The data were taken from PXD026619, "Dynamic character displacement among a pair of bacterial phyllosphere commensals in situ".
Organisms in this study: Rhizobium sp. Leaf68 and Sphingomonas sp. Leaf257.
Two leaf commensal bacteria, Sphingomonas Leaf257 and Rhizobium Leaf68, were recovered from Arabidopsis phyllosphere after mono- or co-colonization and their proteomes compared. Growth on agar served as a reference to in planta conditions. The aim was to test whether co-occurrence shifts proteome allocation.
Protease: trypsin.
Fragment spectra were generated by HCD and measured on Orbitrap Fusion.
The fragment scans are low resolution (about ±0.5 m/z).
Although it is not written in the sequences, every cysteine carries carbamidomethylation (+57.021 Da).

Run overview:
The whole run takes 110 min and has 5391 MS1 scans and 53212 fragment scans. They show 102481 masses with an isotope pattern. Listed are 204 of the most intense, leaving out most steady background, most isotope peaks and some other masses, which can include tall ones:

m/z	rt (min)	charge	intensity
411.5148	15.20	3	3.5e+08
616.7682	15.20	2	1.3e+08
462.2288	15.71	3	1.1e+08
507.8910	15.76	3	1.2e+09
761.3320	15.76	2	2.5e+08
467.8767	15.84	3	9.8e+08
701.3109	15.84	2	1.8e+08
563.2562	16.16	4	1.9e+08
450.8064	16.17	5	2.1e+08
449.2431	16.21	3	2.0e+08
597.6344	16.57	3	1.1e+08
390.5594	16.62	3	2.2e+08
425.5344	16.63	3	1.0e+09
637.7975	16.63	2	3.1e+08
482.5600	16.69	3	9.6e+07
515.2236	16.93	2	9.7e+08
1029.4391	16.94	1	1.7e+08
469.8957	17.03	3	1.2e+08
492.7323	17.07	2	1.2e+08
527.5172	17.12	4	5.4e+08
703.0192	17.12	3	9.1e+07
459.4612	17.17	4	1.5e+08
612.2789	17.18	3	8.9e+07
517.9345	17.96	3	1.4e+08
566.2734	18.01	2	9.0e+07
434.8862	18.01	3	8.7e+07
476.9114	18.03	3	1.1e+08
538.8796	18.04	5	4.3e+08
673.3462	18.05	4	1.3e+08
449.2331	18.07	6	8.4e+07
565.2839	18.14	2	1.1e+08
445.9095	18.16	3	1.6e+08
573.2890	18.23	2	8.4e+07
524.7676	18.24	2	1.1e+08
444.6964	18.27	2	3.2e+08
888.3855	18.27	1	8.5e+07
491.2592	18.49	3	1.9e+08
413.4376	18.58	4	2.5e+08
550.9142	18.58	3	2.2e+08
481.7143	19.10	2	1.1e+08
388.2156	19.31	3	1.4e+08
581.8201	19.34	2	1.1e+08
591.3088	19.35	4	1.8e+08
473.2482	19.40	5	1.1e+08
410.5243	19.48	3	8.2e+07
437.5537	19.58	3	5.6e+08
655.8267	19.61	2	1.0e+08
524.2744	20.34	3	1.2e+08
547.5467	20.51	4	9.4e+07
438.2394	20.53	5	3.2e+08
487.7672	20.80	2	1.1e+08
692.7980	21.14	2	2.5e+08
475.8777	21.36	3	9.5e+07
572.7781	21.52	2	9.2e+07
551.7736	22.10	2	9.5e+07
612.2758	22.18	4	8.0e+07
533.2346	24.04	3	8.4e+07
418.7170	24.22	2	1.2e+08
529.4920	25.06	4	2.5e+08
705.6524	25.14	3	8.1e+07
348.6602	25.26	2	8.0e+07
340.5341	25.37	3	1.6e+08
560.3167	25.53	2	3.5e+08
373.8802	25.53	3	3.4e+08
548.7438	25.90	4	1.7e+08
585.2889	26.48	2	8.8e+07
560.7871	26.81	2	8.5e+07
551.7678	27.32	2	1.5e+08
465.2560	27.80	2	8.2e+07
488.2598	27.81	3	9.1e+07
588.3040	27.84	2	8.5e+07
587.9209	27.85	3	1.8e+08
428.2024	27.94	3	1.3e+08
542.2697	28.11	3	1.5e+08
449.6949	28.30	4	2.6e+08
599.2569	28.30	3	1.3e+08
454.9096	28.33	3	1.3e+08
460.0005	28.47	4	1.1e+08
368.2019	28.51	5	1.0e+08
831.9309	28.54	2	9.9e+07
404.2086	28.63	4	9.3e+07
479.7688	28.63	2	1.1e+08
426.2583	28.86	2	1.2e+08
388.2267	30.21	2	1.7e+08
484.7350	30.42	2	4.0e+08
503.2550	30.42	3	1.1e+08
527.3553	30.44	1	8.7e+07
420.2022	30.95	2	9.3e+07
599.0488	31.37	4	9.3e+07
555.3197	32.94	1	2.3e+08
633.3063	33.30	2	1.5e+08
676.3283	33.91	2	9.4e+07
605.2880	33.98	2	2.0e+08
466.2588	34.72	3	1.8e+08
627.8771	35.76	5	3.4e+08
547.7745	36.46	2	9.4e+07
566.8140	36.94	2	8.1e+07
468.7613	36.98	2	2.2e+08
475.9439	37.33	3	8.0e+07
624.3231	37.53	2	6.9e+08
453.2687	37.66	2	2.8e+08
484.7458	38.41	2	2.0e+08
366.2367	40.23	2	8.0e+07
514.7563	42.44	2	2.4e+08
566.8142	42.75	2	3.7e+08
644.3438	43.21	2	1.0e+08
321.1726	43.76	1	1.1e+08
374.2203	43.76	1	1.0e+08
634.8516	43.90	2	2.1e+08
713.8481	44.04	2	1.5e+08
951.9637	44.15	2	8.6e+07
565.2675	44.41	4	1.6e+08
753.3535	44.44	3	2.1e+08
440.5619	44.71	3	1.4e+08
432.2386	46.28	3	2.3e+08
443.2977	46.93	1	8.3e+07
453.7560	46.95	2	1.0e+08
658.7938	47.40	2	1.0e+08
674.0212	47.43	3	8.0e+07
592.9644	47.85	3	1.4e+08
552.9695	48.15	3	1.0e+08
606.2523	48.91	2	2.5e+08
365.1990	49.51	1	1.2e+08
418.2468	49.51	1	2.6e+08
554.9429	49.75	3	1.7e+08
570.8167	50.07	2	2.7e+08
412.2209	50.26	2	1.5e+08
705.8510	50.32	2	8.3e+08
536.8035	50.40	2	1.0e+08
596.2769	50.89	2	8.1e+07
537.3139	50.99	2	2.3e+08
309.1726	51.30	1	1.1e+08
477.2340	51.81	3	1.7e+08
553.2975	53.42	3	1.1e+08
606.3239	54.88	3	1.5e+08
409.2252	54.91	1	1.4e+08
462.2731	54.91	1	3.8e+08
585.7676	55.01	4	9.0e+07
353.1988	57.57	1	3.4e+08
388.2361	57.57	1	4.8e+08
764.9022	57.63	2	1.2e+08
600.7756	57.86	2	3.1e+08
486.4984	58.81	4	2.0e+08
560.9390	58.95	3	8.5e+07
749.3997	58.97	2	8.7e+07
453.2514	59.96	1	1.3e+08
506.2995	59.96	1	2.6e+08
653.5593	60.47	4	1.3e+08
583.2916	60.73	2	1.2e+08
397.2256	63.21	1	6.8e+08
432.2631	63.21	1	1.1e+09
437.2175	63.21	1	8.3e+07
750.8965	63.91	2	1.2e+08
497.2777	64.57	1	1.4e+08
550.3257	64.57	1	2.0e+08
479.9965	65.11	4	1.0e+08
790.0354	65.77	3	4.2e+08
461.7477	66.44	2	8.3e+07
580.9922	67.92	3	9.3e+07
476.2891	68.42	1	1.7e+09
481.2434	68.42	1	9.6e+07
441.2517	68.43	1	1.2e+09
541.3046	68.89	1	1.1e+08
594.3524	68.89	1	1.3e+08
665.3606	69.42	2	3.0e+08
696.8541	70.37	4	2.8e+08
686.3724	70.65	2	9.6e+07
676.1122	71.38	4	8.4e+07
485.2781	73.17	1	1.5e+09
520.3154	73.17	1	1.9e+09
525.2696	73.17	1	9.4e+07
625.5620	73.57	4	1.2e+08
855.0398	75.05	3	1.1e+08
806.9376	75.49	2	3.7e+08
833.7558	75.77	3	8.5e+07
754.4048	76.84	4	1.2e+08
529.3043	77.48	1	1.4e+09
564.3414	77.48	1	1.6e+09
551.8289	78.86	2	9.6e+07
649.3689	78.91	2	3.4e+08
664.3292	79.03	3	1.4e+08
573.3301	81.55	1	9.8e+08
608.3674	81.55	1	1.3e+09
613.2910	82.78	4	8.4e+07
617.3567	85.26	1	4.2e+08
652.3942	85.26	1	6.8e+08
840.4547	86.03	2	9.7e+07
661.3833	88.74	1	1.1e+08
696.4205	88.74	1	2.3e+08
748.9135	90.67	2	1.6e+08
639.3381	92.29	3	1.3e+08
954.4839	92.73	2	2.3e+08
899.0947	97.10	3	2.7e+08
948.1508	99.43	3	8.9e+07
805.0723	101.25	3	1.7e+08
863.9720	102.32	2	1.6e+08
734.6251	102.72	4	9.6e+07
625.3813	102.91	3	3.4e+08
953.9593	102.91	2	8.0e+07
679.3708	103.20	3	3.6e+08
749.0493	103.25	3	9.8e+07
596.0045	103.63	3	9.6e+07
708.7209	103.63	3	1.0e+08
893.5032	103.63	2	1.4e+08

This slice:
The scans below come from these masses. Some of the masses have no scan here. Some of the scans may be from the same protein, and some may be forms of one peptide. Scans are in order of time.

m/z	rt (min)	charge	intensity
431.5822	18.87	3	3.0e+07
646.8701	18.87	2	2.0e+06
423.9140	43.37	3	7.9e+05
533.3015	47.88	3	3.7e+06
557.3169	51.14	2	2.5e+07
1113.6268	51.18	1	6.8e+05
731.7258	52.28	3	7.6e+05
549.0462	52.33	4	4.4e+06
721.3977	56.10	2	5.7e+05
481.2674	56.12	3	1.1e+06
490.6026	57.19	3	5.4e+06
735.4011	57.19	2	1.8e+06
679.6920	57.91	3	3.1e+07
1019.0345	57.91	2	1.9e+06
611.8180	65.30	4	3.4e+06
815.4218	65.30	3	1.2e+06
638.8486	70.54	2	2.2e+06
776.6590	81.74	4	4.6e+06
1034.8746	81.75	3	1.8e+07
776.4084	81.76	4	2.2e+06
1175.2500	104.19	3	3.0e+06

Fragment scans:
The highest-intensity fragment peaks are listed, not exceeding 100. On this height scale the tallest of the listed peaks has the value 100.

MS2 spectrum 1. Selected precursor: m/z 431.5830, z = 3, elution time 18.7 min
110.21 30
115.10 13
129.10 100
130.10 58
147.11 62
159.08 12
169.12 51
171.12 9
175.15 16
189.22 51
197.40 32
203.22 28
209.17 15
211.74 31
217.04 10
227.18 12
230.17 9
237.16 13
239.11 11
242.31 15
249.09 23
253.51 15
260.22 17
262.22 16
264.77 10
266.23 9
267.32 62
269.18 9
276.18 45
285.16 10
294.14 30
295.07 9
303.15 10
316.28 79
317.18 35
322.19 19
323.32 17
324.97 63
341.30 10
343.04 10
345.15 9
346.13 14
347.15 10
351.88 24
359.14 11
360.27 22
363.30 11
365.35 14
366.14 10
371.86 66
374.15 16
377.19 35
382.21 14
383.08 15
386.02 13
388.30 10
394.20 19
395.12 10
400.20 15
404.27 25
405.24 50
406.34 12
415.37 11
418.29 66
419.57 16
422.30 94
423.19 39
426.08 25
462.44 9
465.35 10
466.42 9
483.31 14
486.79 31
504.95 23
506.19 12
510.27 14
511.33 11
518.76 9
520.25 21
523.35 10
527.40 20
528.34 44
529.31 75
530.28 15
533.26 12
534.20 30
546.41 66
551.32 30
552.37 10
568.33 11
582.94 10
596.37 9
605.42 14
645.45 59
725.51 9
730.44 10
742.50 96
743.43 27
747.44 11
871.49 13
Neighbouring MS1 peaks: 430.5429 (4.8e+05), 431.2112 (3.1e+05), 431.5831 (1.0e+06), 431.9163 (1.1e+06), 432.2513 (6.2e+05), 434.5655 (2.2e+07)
Match: KGVHEPVQTGLK
Conf.: confident, 99%
Peak annotations:
147.11  y1
260.22  y2
418.29  y4
546.41  y5
645.45  y6
742.50  y7
371.86  y7^2+
871.49  y8
504.95  y9^2+
582.94  y11^2+
285.16  b3
422.30  b4
211.74  b4^2+
551.32  b5
276.18  b5^2+
324.97  b6^2+
747.44  b7
129.10  y1-18
169.12  b2-17
404.27  b4-18
405.24  b4-17
110.21  imm. H
406.34  b4-17 M+1
552.37  b5 M+1
743.43  y7 M+1

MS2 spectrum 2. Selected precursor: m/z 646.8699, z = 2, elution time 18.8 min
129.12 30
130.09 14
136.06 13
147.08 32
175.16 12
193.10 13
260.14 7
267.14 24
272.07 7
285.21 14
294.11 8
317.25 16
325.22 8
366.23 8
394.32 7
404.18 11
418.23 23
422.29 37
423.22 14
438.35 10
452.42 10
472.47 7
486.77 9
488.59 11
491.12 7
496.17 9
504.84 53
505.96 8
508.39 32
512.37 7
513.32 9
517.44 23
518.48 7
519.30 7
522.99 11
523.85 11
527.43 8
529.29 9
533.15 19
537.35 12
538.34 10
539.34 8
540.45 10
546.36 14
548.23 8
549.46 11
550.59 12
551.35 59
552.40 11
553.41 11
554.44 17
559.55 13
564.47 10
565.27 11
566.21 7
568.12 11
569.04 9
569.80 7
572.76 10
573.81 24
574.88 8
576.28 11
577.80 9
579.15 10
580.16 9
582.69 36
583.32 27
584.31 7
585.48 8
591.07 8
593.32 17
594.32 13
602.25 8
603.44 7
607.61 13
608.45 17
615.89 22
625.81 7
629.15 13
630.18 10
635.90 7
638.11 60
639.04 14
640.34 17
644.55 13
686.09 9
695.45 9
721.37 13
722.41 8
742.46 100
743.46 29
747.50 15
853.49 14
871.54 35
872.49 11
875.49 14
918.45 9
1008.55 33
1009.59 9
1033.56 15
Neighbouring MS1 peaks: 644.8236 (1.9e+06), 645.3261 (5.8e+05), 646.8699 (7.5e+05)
The same neutral mass as scan 1, in a different charge state and at about the same time. Recurring here: that scan's y1, y2, y4, y5, y7, y8, y9^2+ and y11^2+.
Match: KGVHEPVQTGLK
Conf.: confident, 99%
Peak annotations:
147.08  y1
260.14  y2
317.25  y3
418.23  y4
546.36  y5
742.46  y7
871.54  y8
1008.55  y9
504.84  y9^2+
554.44  y10^2+
582.69  y11^2+
285.21  b3
422.29  b4
551.35  b5
747.50  b7
875.49  b8
1033.56  b10
129.12  y1-18
529.29  y5-17
853.49  y8-18
267.14  b3-18
404.18  b4-18
394.32  a4
638.11  p-18^2+
423.22  b4 M+1
552.40  b5 M+1
743.46  y7 M+1
872.49  y8 M+1
1009.59  y9 M+1

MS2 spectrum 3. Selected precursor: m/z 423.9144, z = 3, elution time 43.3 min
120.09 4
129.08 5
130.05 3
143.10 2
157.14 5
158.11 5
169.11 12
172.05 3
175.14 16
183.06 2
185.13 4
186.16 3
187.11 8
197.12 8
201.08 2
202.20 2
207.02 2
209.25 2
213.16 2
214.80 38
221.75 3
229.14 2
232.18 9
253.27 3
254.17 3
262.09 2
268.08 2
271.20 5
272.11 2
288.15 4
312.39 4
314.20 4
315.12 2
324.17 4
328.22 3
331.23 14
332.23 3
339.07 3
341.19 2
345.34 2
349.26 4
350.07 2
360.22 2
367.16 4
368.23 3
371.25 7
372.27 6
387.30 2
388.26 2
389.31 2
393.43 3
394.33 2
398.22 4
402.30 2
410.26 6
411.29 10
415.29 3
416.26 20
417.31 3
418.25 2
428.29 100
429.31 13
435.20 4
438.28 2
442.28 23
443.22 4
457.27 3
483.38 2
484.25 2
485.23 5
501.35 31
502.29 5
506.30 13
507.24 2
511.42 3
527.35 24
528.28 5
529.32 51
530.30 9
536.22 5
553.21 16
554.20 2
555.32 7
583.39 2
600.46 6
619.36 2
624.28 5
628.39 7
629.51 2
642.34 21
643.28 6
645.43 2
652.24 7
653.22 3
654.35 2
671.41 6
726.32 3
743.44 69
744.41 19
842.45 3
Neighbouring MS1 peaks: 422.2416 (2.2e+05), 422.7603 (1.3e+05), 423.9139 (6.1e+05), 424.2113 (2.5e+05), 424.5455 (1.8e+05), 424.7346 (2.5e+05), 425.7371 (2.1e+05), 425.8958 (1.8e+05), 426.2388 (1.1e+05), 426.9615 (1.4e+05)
Match: RTGTIVDVPVGR
Conf.: confident, 99%
Peak annotations:
175.14  y1
232.18  y2
331.23  y3
428.29  y4
214.80  y4^2+
527.35  y5
642.34  y6
371.25  y7^2+
416.26  b4
529.32  b5
628.39  b6
743.44  b7
842.45  b8
411.29  y4-17
398.22  b4-18
501.35  a5
417.31  b4 M+1
429.31  y4 M+1
528.28  y5 M+1
530.30  b5 M+1
629.51  b6 M+1
643.28  y6 M+1
744.41  b7 M+1

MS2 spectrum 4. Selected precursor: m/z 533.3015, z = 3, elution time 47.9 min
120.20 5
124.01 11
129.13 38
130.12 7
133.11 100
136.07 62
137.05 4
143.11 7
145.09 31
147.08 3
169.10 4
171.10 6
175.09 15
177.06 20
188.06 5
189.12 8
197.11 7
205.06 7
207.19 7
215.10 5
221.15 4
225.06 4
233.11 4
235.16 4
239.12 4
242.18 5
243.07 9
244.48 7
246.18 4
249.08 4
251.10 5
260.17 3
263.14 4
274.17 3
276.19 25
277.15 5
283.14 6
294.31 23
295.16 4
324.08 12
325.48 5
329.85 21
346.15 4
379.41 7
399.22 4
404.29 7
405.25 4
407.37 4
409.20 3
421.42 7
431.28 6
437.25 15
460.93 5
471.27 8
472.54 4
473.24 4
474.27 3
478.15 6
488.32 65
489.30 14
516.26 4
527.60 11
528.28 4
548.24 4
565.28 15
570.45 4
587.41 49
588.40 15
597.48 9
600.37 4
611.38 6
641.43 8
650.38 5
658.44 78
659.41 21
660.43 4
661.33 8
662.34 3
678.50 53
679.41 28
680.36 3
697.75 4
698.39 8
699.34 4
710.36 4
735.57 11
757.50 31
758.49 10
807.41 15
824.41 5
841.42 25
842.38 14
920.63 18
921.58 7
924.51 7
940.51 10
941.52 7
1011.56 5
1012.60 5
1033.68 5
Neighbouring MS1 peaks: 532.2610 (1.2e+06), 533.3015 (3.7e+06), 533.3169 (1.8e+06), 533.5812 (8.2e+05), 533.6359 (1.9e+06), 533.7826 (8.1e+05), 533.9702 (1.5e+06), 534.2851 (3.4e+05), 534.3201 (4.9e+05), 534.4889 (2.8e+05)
Match: KLYCIYVAVGQKR
Conf.: confident, 99%
Peak annotations:
175.09  y1
431.28  y3
488.32  y4
587.41  y5
294.31  y5^2+
658.44  y6
329.85  y6^2+
757.50  y7
379.41  y7^2+
920.63  y8
460.93  y8^2+
1033.68  y9
597.48  y10^2+
735.57  y12^2+
242.18  b2
565.28  b4
678.50  b5
841.42  b6
940.51  b7
1011.56  b8
641.43  y6-17
548.24  b4-17
661.33  b5-17
527.60  p-18^3+
136.07  imm. Y
489.30  y4 M+1
588.40  y5 M+1
659.41  y6 M+1
662.34  b5-17 M+1
679.41  b5 M+1
758.49  y7 M+1
842.38  b6 M+1
921.58  y8 M+1
941.52  b7 M+1

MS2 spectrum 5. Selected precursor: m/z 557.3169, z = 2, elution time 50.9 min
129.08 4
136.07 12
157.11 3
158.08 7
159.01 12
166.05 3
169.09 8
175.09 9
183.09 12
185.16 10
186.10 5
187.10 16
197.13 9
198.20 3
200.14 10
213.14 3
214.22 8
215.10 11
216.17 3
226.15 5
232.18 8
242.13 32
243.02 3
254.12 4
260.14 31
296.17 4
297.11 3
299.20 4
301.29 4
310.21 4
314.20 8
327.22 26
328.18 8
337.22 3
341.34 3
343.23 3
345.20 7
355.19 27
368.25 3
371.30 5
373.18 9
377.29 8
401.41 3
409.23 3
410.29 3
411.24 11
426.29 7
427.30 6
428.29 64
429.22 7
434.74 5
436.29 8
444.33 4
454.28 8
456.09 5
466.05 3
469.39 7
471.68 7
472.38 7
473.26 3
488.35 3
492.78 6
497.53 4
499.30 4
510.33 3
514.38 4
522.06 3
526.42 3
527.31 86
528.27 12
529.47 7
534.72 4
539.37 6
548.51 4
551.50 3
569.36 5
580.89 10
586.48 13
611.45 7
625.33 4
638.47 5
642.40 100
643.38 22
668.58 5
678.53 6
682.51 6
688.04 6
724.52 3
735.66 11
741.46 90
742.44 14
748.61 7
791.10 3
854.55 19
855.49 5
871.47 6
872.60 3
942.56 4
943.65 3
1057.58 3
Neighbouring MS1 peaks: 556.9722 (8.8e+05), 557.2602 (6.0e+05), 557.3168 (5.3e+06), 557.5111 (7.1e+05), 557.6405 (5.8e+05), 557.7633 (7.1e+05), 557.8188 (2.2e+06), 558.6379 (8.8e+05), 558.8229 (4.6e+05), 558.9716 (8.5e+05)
Relative to scan 3, the neutral mass is about 156.10 Da lighter. Shared peaks include that scan's y1, y4, y5 and y6. Shifted by that mass: scan 3's b4 to 260.14 (b3 here), b5 to 373.18 (b4 here), b6 to 472.38 (b5 here).
Match: TGTIVDVPVGR
Conf.: confident, 99%
Peak annotations:
175.09  y1
428.29  y4
527.31  y5
642.40  y6
741.46  y7
854.55  y8
159.01  b2
260.14  b3
373.18  b4
472.38  b5
157.11  y1-18
158.08  y1-17
214.22  y2-18
215.10  y2-17
314.20  y3-17
410.29  y4-18
411.24  y4-17
510.33  y5-17
625.33  y6-17
242.13  b3-18
355.19  b4-18
454.28  b5-18
569.36  b6-18
345.20  a4
444.33  a5
232.18  y2 or a3
429.22  y4 M+1
528.27  y5 M+1
643.38  y6 M+1
742.44  y7 M+1
855.49  y8 M+1

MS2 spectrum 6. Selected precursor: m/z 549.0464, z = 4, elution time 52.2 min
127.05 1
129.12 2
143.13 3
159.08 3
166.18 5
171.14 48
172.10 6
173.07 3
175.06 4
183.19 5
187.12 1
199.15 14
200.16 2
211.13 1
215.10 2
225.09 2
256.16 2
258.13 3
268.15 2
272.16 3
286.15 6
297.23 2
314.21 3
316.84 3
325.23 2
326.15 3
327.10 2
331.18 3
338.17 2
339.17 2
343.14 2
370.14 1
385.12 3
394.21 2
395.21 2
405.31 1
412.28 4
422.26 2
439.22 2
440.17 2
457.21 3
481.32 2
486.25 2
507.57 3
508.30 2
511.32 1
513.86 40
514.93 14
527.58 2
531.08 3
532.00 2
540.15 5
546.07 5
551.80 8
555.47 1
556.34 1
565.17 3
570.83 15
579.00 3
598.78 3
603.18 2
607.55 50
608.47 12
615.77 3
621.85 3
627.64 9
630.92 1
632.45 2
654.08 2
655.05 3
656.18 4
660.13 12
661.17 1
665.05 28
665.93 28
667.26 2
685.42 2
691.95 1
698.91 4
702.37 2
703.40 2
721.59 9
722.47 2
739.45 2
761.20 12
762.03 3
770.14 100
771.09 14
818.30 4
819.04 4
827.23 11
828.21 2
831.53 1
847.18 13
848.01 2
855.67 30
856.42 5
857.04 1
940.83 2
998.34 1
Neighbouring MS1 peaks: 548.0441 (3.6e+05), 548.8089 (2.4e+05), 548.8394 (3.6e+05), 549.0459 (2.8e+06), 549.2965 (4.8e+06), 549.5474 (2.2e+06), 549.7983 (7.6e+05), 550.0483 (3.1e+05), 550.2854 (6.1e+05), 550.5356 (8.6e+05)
Match: VVDGLGNPIDGKGPIEATERR
Conf.: confident, 99%
Peak annotations:
175.06  y1
331.18  y2
579.00  y10^2+
607.55  y11^2+
665.05  y12^2+
721.59  y13^2+
770.14  y14^2+
513.86  y14^3+
827.23  y15^2+
855.67  y16^2+
570.83  y16^3+
627.64  y18^3+
665.93  y19^3+
199.15  b2
856.42  y7-18
171.14  a2
286.15  a3
761.20  y6 or y14-18^2+

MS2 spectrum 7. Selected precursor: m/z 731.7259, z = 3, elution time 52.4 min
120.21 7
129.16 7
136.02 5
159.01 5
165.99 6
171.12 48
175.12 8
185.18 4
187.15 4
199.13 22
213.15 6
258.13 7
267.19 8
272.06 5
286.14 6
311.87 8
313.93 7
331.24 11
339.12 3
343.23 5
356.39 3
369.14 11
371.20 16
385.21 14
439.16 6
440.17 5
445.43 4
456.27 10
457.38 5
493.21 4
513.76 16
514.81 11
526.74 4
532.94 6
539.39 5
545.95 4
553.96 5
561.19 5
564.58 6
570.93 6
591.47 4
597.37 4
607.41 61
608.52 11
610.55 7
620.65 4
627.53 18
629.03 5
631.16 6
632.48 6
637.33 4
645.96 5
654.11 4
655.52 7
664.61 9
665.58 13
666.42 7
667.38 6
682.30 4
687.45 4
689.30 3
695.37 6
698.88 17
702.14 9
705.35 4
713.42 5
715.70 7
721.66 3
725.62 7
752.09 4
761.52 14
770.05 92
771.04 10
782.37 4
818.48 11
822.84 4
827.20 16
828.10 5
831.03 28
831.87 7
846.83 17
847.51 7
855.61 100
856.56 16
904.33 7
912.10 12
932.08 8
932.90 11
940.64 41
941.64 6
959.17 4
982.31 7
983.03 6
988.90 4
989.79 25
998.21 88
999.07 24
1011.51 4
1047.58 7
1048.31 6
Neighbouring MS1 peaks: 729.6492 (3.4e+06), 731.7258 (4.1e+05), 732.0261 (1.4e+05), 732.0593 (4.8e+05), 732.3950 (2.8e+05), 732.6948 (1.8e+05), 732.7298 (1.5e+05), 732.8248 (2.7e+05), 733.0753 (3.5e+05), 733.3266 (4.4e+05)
The same neutral mass as scan 6, in a different charge state and at about the same time. Shared peaks include scan 6's b2, y1, y2, y11^2+, y14^2+, y14^3+, y15^2+ and y16^2+.
Match: VVDGLGNPIDGKGPIEATERR
Conf.: confident, 99%
Peak annotations:
175.12  y1
331.24  y2
561.19  y4
632.48  y5
761.52  y6
607.41  y11^2+
770.05  y14^2+
513.76  y14^3+
827.20  y15^2+
855.61  y16^2+
912.10  y17^2+
940.64  y18^2+
998.21  y19^2+
1047.58  y20^2+
698.88  y20^3+
199.13  b2
371.20  b4
171.12  a2
286.14  a3
456.27  a5

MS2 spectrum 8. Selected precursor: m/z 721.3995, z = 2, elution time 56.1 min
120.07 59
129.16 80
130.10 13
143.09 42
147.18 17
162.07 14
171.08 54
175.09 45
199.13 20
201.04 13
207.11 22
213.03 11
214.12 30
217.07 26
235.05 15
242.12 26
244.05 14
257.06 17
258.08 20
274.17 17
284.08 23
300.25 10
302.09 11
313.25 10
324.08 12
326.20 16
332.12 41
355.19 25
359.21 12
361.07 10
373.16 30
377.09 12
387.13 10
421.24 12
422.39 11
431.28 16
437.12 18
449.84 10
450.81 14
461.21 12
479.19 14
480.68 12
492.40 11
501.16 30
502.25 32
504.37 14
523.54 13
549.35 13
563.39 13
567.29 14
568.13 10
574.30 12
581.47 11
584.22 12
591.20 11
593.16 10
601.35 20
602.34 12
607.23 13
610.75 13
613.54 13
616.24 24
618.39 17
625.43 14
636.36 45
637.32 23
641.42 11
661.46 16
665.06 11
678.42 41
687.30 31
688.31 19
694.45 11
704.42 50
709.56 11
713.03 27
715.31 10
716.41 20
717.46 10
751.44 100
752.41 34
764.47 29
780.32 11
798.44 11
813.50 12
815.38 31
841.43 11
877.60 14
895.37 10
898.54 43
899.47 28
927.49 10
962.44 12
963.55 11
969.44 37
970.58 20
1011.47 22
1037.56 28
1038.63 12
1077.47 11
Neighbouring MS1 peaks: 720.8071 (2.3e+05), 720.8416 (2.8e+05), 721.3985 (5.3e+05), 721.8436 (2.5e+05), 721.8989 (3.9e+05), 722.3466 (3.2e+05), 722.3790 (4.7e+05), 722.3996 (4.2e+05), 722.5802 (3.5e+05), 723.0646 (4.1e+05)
Relative to scan 4, the neutral mass is about 156.10 Da lighter. The peaks in common include scan 4's b2, b5, b6 and b8. Moved by the same mass: scan 4's y4 to 332.12 (y3 here), y5 to 431.28 (y4 here), y6 to 502.25 (y5 here), y7 to 601.35 (y6 here), y8 to 764.47 (y7 here).
Match: KLYCIYVAVGQK
Conf.: confident, 99%
Peak annotations:
147.18  y1
332.12  y3
431.28  y4
502.25  y5
601.35  y6
764.47  y7
877.60  y8
1037.56  y9
242.12  b2
678.42  b5
841.43  b6
1011.47  b8
129.16  y1-18
387.13  b3-18
661.46  b5-17
214.12  a2
377.09  a3
1038.63  y9 M+1

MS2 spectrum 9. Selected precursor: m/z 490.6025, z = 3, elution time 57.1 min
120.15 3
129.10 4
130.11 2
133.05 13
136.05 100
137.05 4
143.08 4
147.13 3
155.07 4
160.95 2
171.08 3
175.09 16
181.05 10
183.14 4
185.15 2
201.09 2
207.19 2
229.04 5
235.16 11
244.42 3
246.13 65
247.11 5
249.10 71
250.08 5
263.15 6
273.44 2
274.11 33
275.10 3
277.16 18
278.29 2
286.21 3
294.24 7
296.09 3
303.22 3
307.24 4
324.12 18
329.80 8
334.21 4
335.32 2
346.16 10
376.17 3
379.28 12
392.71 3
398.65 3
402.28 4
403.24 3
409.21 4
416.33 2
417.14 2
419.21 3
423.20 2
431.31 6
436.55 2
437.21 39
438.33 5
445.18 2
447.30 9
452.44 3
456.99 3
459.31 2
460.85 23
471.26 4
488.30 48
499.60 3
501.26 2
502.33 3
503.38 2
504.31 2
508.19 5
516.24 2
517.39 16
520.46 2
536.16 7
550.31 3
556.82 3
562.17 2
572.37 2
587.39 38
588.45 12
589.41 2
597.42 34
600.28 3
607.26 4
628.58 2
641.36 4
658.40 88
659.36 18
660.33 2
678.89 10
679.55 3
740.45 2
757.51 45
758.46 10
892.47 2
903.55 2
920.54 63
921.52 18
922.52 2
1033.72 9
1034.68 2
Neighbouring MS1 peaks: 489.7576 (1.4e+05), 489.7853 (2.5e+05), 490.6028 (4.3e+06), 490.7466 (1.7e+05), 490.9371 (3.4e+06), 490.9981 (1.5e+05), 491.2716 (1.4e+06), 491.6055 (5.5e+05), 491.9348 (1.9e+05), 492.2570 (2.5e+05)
Relative to scan 4, the neutral mass is about 128.10 Da lighter. The peaks in common include scan 4's y6, y6^2+, y7, y7^2+, y8, y8^2+, y9 and y10^2+. Shifted by that mass: that scan's b4 to 437.21 (b3 here), b5 to 550.31 (b4 here).
Match: LYCIYVAVGQKR
Conf.: confident, 99%
Peak annotations:
175.09  y1
303.22  y2
431.31  y3
488.30  y4
587.39  y5
658.40  y6
329.80  y6^2+
757.51  y7
379.28  y7^2+
920.54  y8
460.85  y8^2+
1033.72  y9
517.39  y9^2+
597.42  y10^2+
678.89  y11^2+
277.16  b2
437.21  b3
550.31  b4
286.21  y2-17
471.26  y4-17
419.21  b3-18
249.10  a2
409.21  a3
136.05  imm. Y
438.33  b3 M+1
588.45  y5 M+1
659.36  y6 M+1
758.46  y7 M+1
921.52  y8 M+1
1034.68  y9 M+1

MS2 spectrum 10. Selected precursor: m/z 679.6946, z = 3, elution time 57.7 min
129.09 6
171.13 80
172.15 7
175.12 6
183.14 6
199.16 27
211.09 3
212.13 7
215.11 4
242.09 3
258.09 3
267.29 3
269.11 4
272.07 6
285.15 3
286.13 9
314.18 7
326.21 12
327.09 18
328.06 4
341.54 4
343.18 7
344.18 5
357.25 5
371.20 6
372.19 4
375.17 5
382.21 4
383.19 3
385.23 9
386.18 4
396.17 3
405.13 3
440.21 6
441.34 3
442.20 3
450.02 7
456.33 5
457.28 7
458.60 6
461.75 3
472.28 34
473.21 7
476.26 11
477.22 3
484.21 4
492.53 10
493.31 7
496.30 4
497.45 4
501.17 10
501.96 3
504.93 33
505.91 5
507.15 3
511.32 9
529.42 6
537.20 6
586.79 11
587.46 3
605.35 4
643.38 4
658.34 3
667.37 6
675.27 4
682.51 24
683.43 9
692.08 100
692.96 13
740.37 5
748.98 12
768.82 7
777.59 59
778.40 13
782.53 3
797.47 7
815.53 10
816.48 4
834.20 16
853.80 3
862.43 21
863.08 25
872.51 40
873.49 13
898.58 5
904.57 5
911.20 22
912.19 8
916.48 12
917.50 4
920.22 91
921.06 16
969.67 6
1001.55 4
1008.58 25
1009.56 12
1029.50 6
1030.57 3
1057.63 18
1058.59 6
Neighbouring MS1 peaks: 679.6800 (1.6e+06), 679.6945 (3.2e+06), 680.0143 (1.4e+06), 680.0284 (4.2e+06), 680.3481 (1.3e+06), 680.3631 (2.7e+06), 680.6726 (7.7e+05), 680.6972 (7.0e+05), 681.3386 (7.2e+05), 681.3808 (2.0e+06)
Against scan 7, the neutral mass is about 156.09 Da lighter. Recurring here: scan 7's b2, b4 and y1. Moved by the same mass, divided by the ion's charge: that scan's y4 to 405.13 (y3 here), y5 to 476.26 (y4 here), y6 to 605.35 (y5 here), y11^2+ to 529.42 (y10^2+ here), y14^2+ to 692.08 (y13^2+ here).
Match: VVDGLGNPIDGKGPIEATER
Conf.: confident, 99%
Peak annotations:
175.12  y1
405.13  y3
476.26  y4
605.35  y5
815.53  y7
872.51  y8
1057.63  y10
529.42  y10^2+
586.79  y11^2+
643.38  y12^2+
692.08  y13^2+
748.98  y14^2+
777.59  y15^2+
834.20  y16^2+
862.43  y17^2+
920.22  y18^2+
969.67  y19^2+
199.16  b2
314.18  b3
371.20  b4
484.21  b5
797.47  y7-18
911.20  y18-18^2+
171.13  a2
286.13  a3 or y2-18
477.22  y4 M+1
816.48  y7 M+1
873.49  y8 M+1
1058.59  y10 M+1

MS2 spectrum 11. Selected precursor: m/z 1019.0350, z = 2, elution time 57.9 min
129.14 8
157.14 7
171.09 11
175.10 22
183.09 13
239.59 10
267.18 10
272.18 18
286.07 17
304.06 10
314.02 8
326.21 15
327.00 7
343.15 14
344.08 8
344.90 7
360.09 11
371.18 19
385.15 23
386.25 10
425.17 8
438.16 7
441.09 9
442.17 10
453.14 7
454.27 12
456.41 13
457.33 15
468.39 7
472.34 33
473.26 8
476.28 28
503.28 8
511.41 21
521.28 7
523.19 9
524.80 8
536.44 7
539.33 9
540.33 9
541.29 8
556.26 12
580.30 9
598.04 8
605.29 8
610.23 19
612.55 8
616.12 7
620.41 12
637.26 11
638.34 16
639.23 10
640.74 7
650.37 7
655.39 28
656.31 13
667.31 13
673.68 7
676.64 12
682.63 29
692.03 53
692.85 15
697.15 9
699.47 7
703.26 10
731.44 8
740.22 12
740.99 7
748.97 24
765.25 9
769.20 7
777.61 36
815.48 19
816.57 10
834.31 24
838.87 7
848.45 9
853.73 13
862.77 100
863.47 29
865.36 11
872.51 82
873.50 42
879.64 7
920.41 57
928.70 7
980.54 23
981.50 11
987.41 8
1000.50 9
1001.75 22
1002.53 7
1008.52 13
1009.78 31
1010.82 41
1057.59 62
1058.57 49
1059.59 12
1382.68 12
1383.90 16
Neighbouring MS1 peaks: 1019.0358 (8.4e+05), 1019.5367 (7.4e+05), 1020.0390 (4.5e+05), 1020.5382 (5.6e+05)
Same neutral mass as scan 10, at another charge and at about the same time. The peaks in common include scan 10's y7, y8, y10, y13^2+, y14^2+, y15^2+, y17^2+ and y18^2+.
Match: VVDGLGNPIDGKGPIEATER
Conf.: confident, 99%
Peak annotations:
175.10  y1
304.06  y2
476.28  y4
605.29  y5
815.48  y7
872.51  y8
1000.50  y9
1057.59  y10
1382.68  y13
692.03  y13^2+
748.97  y14^2+
777.61  y15^2+
862.77  y17^2+
920.41  y18^2+
371.18  b4
541.29  b6
655.39  b7
865.36  b9
980.54  b10
157.14  y1-18
638.34  b7-17
848.45  b9-17
171.09  a2
343.15  a4
456.41  a5
1009.78  p-18^2+
656.31  b7 M+1
816.57  y7 M+1
873.50  y8 M+1
981.50  b10 M+1
1058.57  y10 M+1

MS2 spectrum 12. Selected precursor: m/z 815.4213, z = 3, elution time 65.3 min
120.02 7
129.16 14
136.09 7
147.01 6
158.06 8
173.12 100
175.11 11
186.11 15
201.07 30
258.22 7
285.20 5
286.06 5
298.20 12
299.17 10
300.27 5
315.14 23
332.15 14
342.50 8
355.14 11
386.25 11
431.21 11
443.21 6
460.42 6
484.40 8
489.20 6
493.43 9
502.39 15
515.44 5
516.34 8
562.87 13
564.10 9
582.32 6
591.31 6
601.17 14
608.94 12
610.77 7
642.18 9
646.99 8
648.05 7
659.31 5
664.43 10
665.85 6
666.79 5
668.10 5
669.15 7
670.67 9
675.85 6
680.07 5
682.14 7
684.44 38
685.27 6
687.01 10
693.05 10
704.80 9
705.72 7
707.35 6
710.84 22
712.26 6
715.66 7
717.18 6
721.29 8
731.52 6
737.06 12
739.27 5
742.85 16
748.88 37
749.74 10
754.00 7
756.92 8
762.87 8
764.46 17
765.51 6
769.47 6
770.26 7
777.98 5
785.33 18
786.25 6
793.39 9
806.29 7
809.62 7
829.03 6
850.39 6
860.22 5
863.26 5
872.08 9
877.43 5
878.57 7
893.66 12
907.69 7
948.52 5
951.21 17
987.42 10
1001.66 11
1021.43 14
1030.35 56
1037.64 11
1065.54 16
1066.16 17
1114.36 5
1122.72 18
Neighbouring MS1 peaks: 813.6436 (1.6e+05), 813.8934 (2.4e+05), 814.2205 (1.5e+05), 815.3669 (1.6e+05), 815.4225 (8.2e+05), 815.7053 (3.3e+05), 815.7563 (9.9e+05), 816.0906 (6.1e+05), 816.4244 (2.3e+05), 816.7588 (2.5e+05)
Relative to scan 8, this peptide measures about 1002.46 Da heavier. Shared peaks include that scan's y1, y3, y4, y7, y8 and y9.
Match: TVNAGTDESKKLYCIYVAVGQK
Conf.: confident, 99%
Peak annotations:
147.01  y1
332.15  y3
431.21  y4
764.46  y7
877.43  y8
1037.64  y9
721.29  y12^2+
785.33  y13^2+
829.03  y14^2+
893.66  y15^2+
951.21  y16^2+
1001.66  y17^2+
1030.35  y18^2+
687.01  y18^3+
1065.54  y19^2+
710.84  y19^3+
1122.72  y20^2+
748.88  y20^3+
201.07  b2
315.14  b3
386.25  b4
443.21  b5
659.31  b7
770.26  b8-18
173.12  a2
502.39  b10^2+ or y5
704.80  b13^2+ or y19-18^3+
136.09  imm. Y
765.51  y7 M+1

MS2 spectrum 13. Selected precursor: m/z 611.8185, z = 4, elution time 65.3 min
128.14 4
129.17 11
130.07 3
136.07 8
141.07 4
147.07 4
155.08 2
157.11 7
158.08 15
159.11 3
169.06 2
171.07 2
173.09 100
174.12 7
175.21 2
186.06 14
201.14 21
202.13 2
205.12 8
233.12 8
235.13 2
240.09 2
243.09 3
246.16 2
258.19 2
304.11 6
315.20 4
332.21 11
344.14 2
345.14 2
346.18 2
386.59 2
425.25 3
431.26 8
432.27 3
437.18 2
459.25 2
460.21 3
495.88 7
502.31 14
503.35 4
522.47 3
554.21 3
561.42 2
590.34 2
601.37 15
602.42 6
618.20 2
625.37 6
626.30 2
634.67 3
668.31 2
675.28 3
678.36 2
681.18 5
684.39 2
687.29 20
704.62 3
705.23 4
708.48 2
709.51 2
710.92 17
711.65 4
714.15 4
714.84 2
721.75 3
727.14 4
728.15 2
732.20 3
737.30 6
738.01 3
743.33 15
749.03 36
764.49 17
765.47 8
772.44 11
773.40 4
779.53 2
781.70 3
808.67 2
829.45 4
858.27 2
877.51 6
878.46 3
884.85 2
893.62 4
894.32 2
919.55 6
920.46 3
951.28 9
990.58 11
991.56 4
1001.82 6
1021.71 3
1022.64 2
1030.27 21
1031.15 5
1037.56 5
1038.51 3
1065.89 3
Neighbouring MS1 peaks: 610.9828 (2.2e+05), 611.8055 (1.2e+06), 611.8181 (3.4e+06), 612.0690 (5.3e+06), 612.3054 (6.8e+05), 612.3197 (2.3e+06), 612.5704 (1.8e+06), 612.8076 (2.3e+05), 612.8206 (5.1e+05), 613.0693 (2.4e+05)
The same neutral mass as scan 12, in a different charge state and at about the same time. Shared peaks include scan 12's y7, y8, y9, y16^2+, y18^2+, y18^3+, y19^3+ and y20^3+.
Match: TVNAGTDESKKLYCIYVAVGQK
Conf.: confident, 99%
Peak annotations:
147.07  y1
332.21  y3
431.26  y4
502.31  y5
601.37  y6
764.49  y7
877.51  y8
1037.56  y9
951.28  y16^2+
1030.27  y18^2+
687.29  y18^3+
710.92  y19^3+
749.03  y20^3+
201.14  b2
258.19  y2-17
425.25  b5-18
173.09  a2
129.17  y1-18 or y2-18^2+
136.07  imm. Y
432.27  y4 M+1
503.35  y5 M+1
602.42  y6 M+1
765.47  y7 M+1
878.46  y8 M+1
1038.51  y9 M+1

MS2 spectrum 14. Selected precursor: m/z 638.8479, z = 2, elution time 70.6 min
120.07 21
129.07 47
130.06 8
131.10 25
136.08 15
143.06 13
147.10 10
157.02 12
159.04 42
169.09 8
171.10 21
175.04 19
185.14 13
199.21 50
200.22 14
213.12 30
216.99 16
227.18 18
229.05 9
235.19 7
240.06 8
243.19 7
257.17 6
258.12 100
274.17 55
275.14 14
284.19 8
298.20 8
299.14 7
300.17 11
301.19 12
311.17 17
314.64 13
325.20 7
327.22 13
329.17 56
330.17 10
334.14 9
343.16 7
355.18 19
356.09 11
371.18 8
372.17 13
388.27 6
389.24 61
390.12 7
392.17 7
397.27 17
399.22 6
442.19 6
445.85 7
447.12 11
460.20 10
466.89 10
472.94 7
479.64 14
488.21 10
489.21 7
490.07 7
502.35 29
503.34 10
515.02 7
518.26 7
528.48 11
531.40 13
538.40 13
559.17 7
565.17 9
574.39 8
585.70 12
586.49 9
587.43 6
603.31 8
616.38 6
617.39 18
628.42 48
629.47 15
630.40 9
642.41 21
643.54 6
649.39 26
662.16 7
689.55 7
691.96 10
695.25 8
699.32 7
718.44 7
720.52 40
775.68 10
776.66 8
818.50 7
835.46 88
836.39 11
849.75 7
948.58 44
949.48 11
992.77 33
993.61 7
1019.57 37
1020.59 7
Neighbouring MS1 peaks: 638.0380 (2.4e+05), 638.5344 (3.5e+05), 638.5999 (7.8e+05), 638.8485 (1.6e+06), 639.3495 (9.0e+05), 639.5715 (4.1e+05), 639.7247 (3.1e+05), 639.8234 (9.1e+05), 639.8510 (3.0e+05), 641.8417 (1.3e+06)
Match: SAVAIDAFINQK
Conf.: confident, 99%
Peak annotations:
147.10  y1
389.24  y3
502.35  y4
649.39  y5
720.52  y6
835.46  y7
948.58  y8
1019.57  y9
159.04  b2
258.12  b3
329.17  b4
442.19  b5
628.42  b7
129.07  y1-18
257.17  y2-18
371.18  y3-18
372.17  y3-17
818.50  y7-17
240.06  b3-18
311.17  b4-18
131.10  a2
301.19  a4
120.07  imm. F
390.12  y3 M+1
503.34  y4 M+1
629.47  b7 M+1
836.39  y7 M+1
949.48  y8 M+1
1020.59  y9 M+1

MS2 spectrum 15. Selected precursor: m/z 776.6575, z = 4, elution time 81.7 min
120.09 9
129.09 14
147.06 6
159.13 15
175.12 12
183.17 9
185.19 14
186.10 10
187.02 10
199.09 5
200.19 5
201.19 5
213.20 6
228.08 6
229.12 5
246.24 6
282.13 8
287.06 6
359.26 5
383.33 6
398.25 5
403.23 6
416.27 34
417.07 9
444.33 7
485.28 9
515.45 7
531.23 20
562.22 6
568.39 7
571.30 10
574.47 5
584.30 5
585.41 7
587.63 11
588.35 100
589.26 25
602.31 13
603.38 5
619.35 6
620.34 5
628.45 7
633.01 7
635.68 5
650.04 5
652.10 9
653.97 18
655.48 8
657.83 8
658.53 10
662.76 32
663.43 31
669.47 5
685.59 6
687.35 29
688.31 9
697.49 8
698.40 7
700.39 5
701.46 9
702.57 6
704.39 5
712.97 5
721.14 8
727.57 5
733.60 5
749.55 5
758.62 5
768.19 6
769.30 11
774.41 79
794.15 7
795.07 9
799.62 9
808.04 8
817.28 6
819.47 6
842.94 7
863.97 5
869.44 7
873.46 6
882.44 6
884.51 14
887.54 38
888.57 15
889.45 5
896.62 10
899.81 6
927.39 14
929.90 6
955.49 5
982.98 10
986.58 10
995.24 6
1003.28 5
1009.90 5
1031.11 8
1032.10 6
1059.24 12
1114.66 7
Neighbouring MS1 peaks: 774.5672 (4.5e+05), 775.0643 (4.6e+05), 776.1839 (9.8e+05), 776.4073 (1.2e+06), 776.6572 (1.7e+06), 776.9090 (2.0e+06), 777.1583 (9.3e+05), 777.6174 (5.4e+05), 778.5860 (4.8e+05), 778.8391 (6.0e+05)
Match: VIKDQIANFGTEAQVSETGQVLSVGDGIAR picked at isotope +1
Conf.: confident, 98%
Peak annotations:
175.12  y1
246.24  y2
359.26  y3
416.27  y4
531.23  y5
588.35  y6
687.35  y7
774.41  y8
887.54  y9
986.58  y10
1114.66  y11
701.46  y14^2+
213.20  b2
584.30  b5
697.49  b6
882.44  b8
808.04  b15^2+
1059.24  b20^2+
398.25  y4-18
571.30  y6-17
185.19  a2
120.09  imm. F
589.26  y6 M+1
688.31  y7 M+1
888.57  y9 M+1

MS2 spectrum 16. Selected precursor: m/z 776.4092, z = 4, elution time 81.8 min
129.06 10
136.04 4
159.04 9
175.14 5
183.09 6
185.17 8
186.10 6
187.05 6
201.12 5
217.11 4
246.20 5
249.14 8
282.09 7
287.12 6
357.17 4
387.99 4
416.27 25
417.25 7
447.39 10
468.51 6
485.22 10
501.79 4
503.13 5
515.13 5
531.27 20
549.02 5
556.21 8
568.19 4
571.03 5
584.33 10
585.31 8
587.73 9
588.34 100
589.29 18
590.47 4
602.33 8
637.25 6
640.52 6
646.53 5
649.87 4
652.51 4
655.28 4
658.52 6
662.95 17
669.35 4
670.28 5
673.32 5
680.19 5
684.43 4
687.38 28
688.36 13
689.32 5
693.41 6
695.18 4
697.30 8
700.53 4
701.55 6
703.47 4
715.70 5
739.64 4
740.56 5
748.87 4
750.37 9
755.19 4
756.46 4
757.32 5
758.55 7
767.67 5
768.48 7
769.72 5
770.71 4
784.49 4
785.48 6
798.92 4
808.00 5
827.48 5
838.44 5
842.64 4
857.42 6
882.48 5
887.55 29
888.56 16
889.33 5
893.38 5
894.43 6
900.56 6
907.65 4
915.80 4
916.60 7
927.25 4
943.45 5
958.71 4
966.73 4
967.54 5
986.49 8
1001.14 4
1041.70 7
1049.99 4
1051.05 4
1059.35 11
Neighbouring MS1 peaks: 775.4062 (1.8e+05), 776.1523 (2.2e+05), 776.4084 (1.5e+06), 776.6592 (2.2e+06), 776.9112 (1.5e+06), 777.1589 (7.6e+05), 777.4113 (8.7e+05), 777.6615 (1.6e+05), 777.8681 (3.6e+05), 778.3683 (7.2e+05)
Match: VIKDQIANFGTEAQVSETGQVLSVGDGIAR
Conf.: confident, 99%
Peak annotations:
175.14  y1
246.20  y2
416.27  y4
531.27  y5
588.34  y6
687.38  y7
887.55  y9
584.33  b5
768.48  b7
882.48  b8
1059.35  b20^2+
750.37  b7-18
185.17  a2
417.25  y4 M+1
589.29  y6 M+1
688.36  y7 M+1
888.56  y9 M+1

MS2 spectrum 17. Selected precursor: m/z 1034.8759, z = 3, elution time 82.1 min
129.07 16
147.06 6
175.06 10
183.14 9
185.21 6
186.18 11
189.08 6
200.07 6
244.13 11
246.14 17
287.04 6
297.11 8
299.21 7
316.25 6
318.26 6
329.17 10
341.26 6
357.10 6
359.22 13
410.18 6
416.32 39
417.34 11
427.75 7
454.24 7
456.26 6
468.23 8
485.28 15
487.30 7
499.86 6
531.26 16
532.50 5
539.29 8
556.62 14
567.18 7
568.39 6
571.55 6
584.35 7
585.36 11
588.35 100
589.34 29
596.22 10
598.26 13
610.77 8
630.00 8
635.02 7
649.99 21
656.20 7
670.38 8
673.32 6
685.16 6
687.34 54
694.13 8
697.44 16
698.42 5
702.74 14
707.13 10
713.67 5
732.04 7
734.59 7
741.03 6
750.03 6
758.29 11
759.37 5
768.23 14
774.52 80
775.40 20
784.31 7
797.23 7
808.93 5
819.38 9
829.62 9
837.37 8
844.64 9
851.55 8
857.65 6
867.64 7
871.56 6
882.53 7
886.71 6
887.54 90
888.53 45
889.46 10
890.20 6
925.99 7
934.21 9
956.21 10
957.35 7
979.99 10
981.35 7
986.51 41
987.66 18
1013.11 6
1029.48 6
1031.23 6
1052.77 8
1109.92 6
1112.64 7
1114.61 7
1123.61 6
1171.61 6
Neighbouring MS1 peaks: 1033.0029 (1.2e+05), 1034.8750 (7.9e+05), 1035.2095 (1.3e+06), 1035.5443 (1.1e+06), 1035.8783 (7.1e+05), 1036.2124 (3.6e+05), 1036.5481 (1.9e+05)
Same neutral mass as scan 16, at another charge and at about the same time. Shared peaks include scan 16's b8, y1, y2, y4, y5, y6, y7 and y9.
Match: VIKDQIANFGTEAQVSETGQVLSVGDGIAR
Conf.: confident, 99%
Peak annotations:
175.06  y1
246.14  y2
359.22  y3
416.32  y4
531.26  y5
588.35  y6
687.34  y7
774.52  y8
887.54  y9
986.51  y10
1114.61  y11
1171.61  y12
456.26  b4
584.35  b5
697.44  b6
882.53  b8
1029.48  b9
758.29  b14^2+
851.55  b16^2+
670.38  y7-17
185.21  a2
417.34  y4 M+1
589.34  y6 M+1
698.42  b6 M+1
775.40  y8 M+1
888.53  y9 M+1
987.66  y10 M+1

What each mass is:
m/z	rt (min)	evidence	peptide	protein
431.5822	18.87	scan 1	KGVHEPVQTGLK	atpA
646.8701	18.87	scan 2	KGVHEPVQTGLK	atpA
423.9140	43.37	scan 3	RTGTIVDVPVGR	atpA
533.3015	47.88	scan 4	KLYCIYVAVGQKR	atpA
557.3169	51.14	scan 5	TGTIVDVPVGR	atpA
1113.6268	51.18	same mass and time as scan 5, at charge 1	TGTIVDVPVGR	atpA
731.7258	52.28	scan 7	VVDGLGNPIDGKGPIEATERR	atpA
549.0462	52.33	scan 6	VVDGLGNPIDGKGPIEATERR	atpA
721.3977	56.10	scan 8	KLYCIYVAVGQK	atpA
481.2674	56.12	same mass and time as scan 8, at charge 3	KLYCIYVAVGQK	atpA
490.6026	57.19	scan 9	LYCIYVAVGQKR	atpA
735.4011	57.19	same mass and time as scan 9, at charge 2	LYCIYVAVGQKR	atpA
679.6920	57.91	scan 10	VVDGLGNPIDGKGPIEATER	atpA
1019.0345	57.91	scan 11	VVDGLGNPIDGKGPIEATER	atpA
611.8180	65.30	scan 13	TVNAGTDESKKLYCIYVAVGQK	atpA
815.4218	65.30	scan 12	TVNAGTDESKKLYCIYVAVGQK	atpA
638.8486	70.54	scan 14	SAVAIDAFINQK	atpA
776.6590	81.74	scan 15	VIKDQIANFGTEAQVSETGQVLSVGDGIAR picked at isotope +1	atpA
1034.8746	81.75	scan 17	VIKDQIANFGTEAQVSETGQVLSVGDGIAR	atpA
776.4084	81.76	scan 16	VIKDQIANFGTEAQVSETGQVLSVGDGIAR	atpA
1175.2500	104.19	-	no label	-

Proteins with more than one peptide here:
- Scans 1, 2, 3, 4, 5, 6, 7, 8, 9, 10, 11, 12, 13, 14, 15, 16 and 17: 11 peptides of ATP synthase subunit alpha (atpA, A0A147HS48, Sphingomonas sanguinis). These scans cover residues 11-40, 90-101, 107-127, 140-151 and 176-210 of its 509 residues.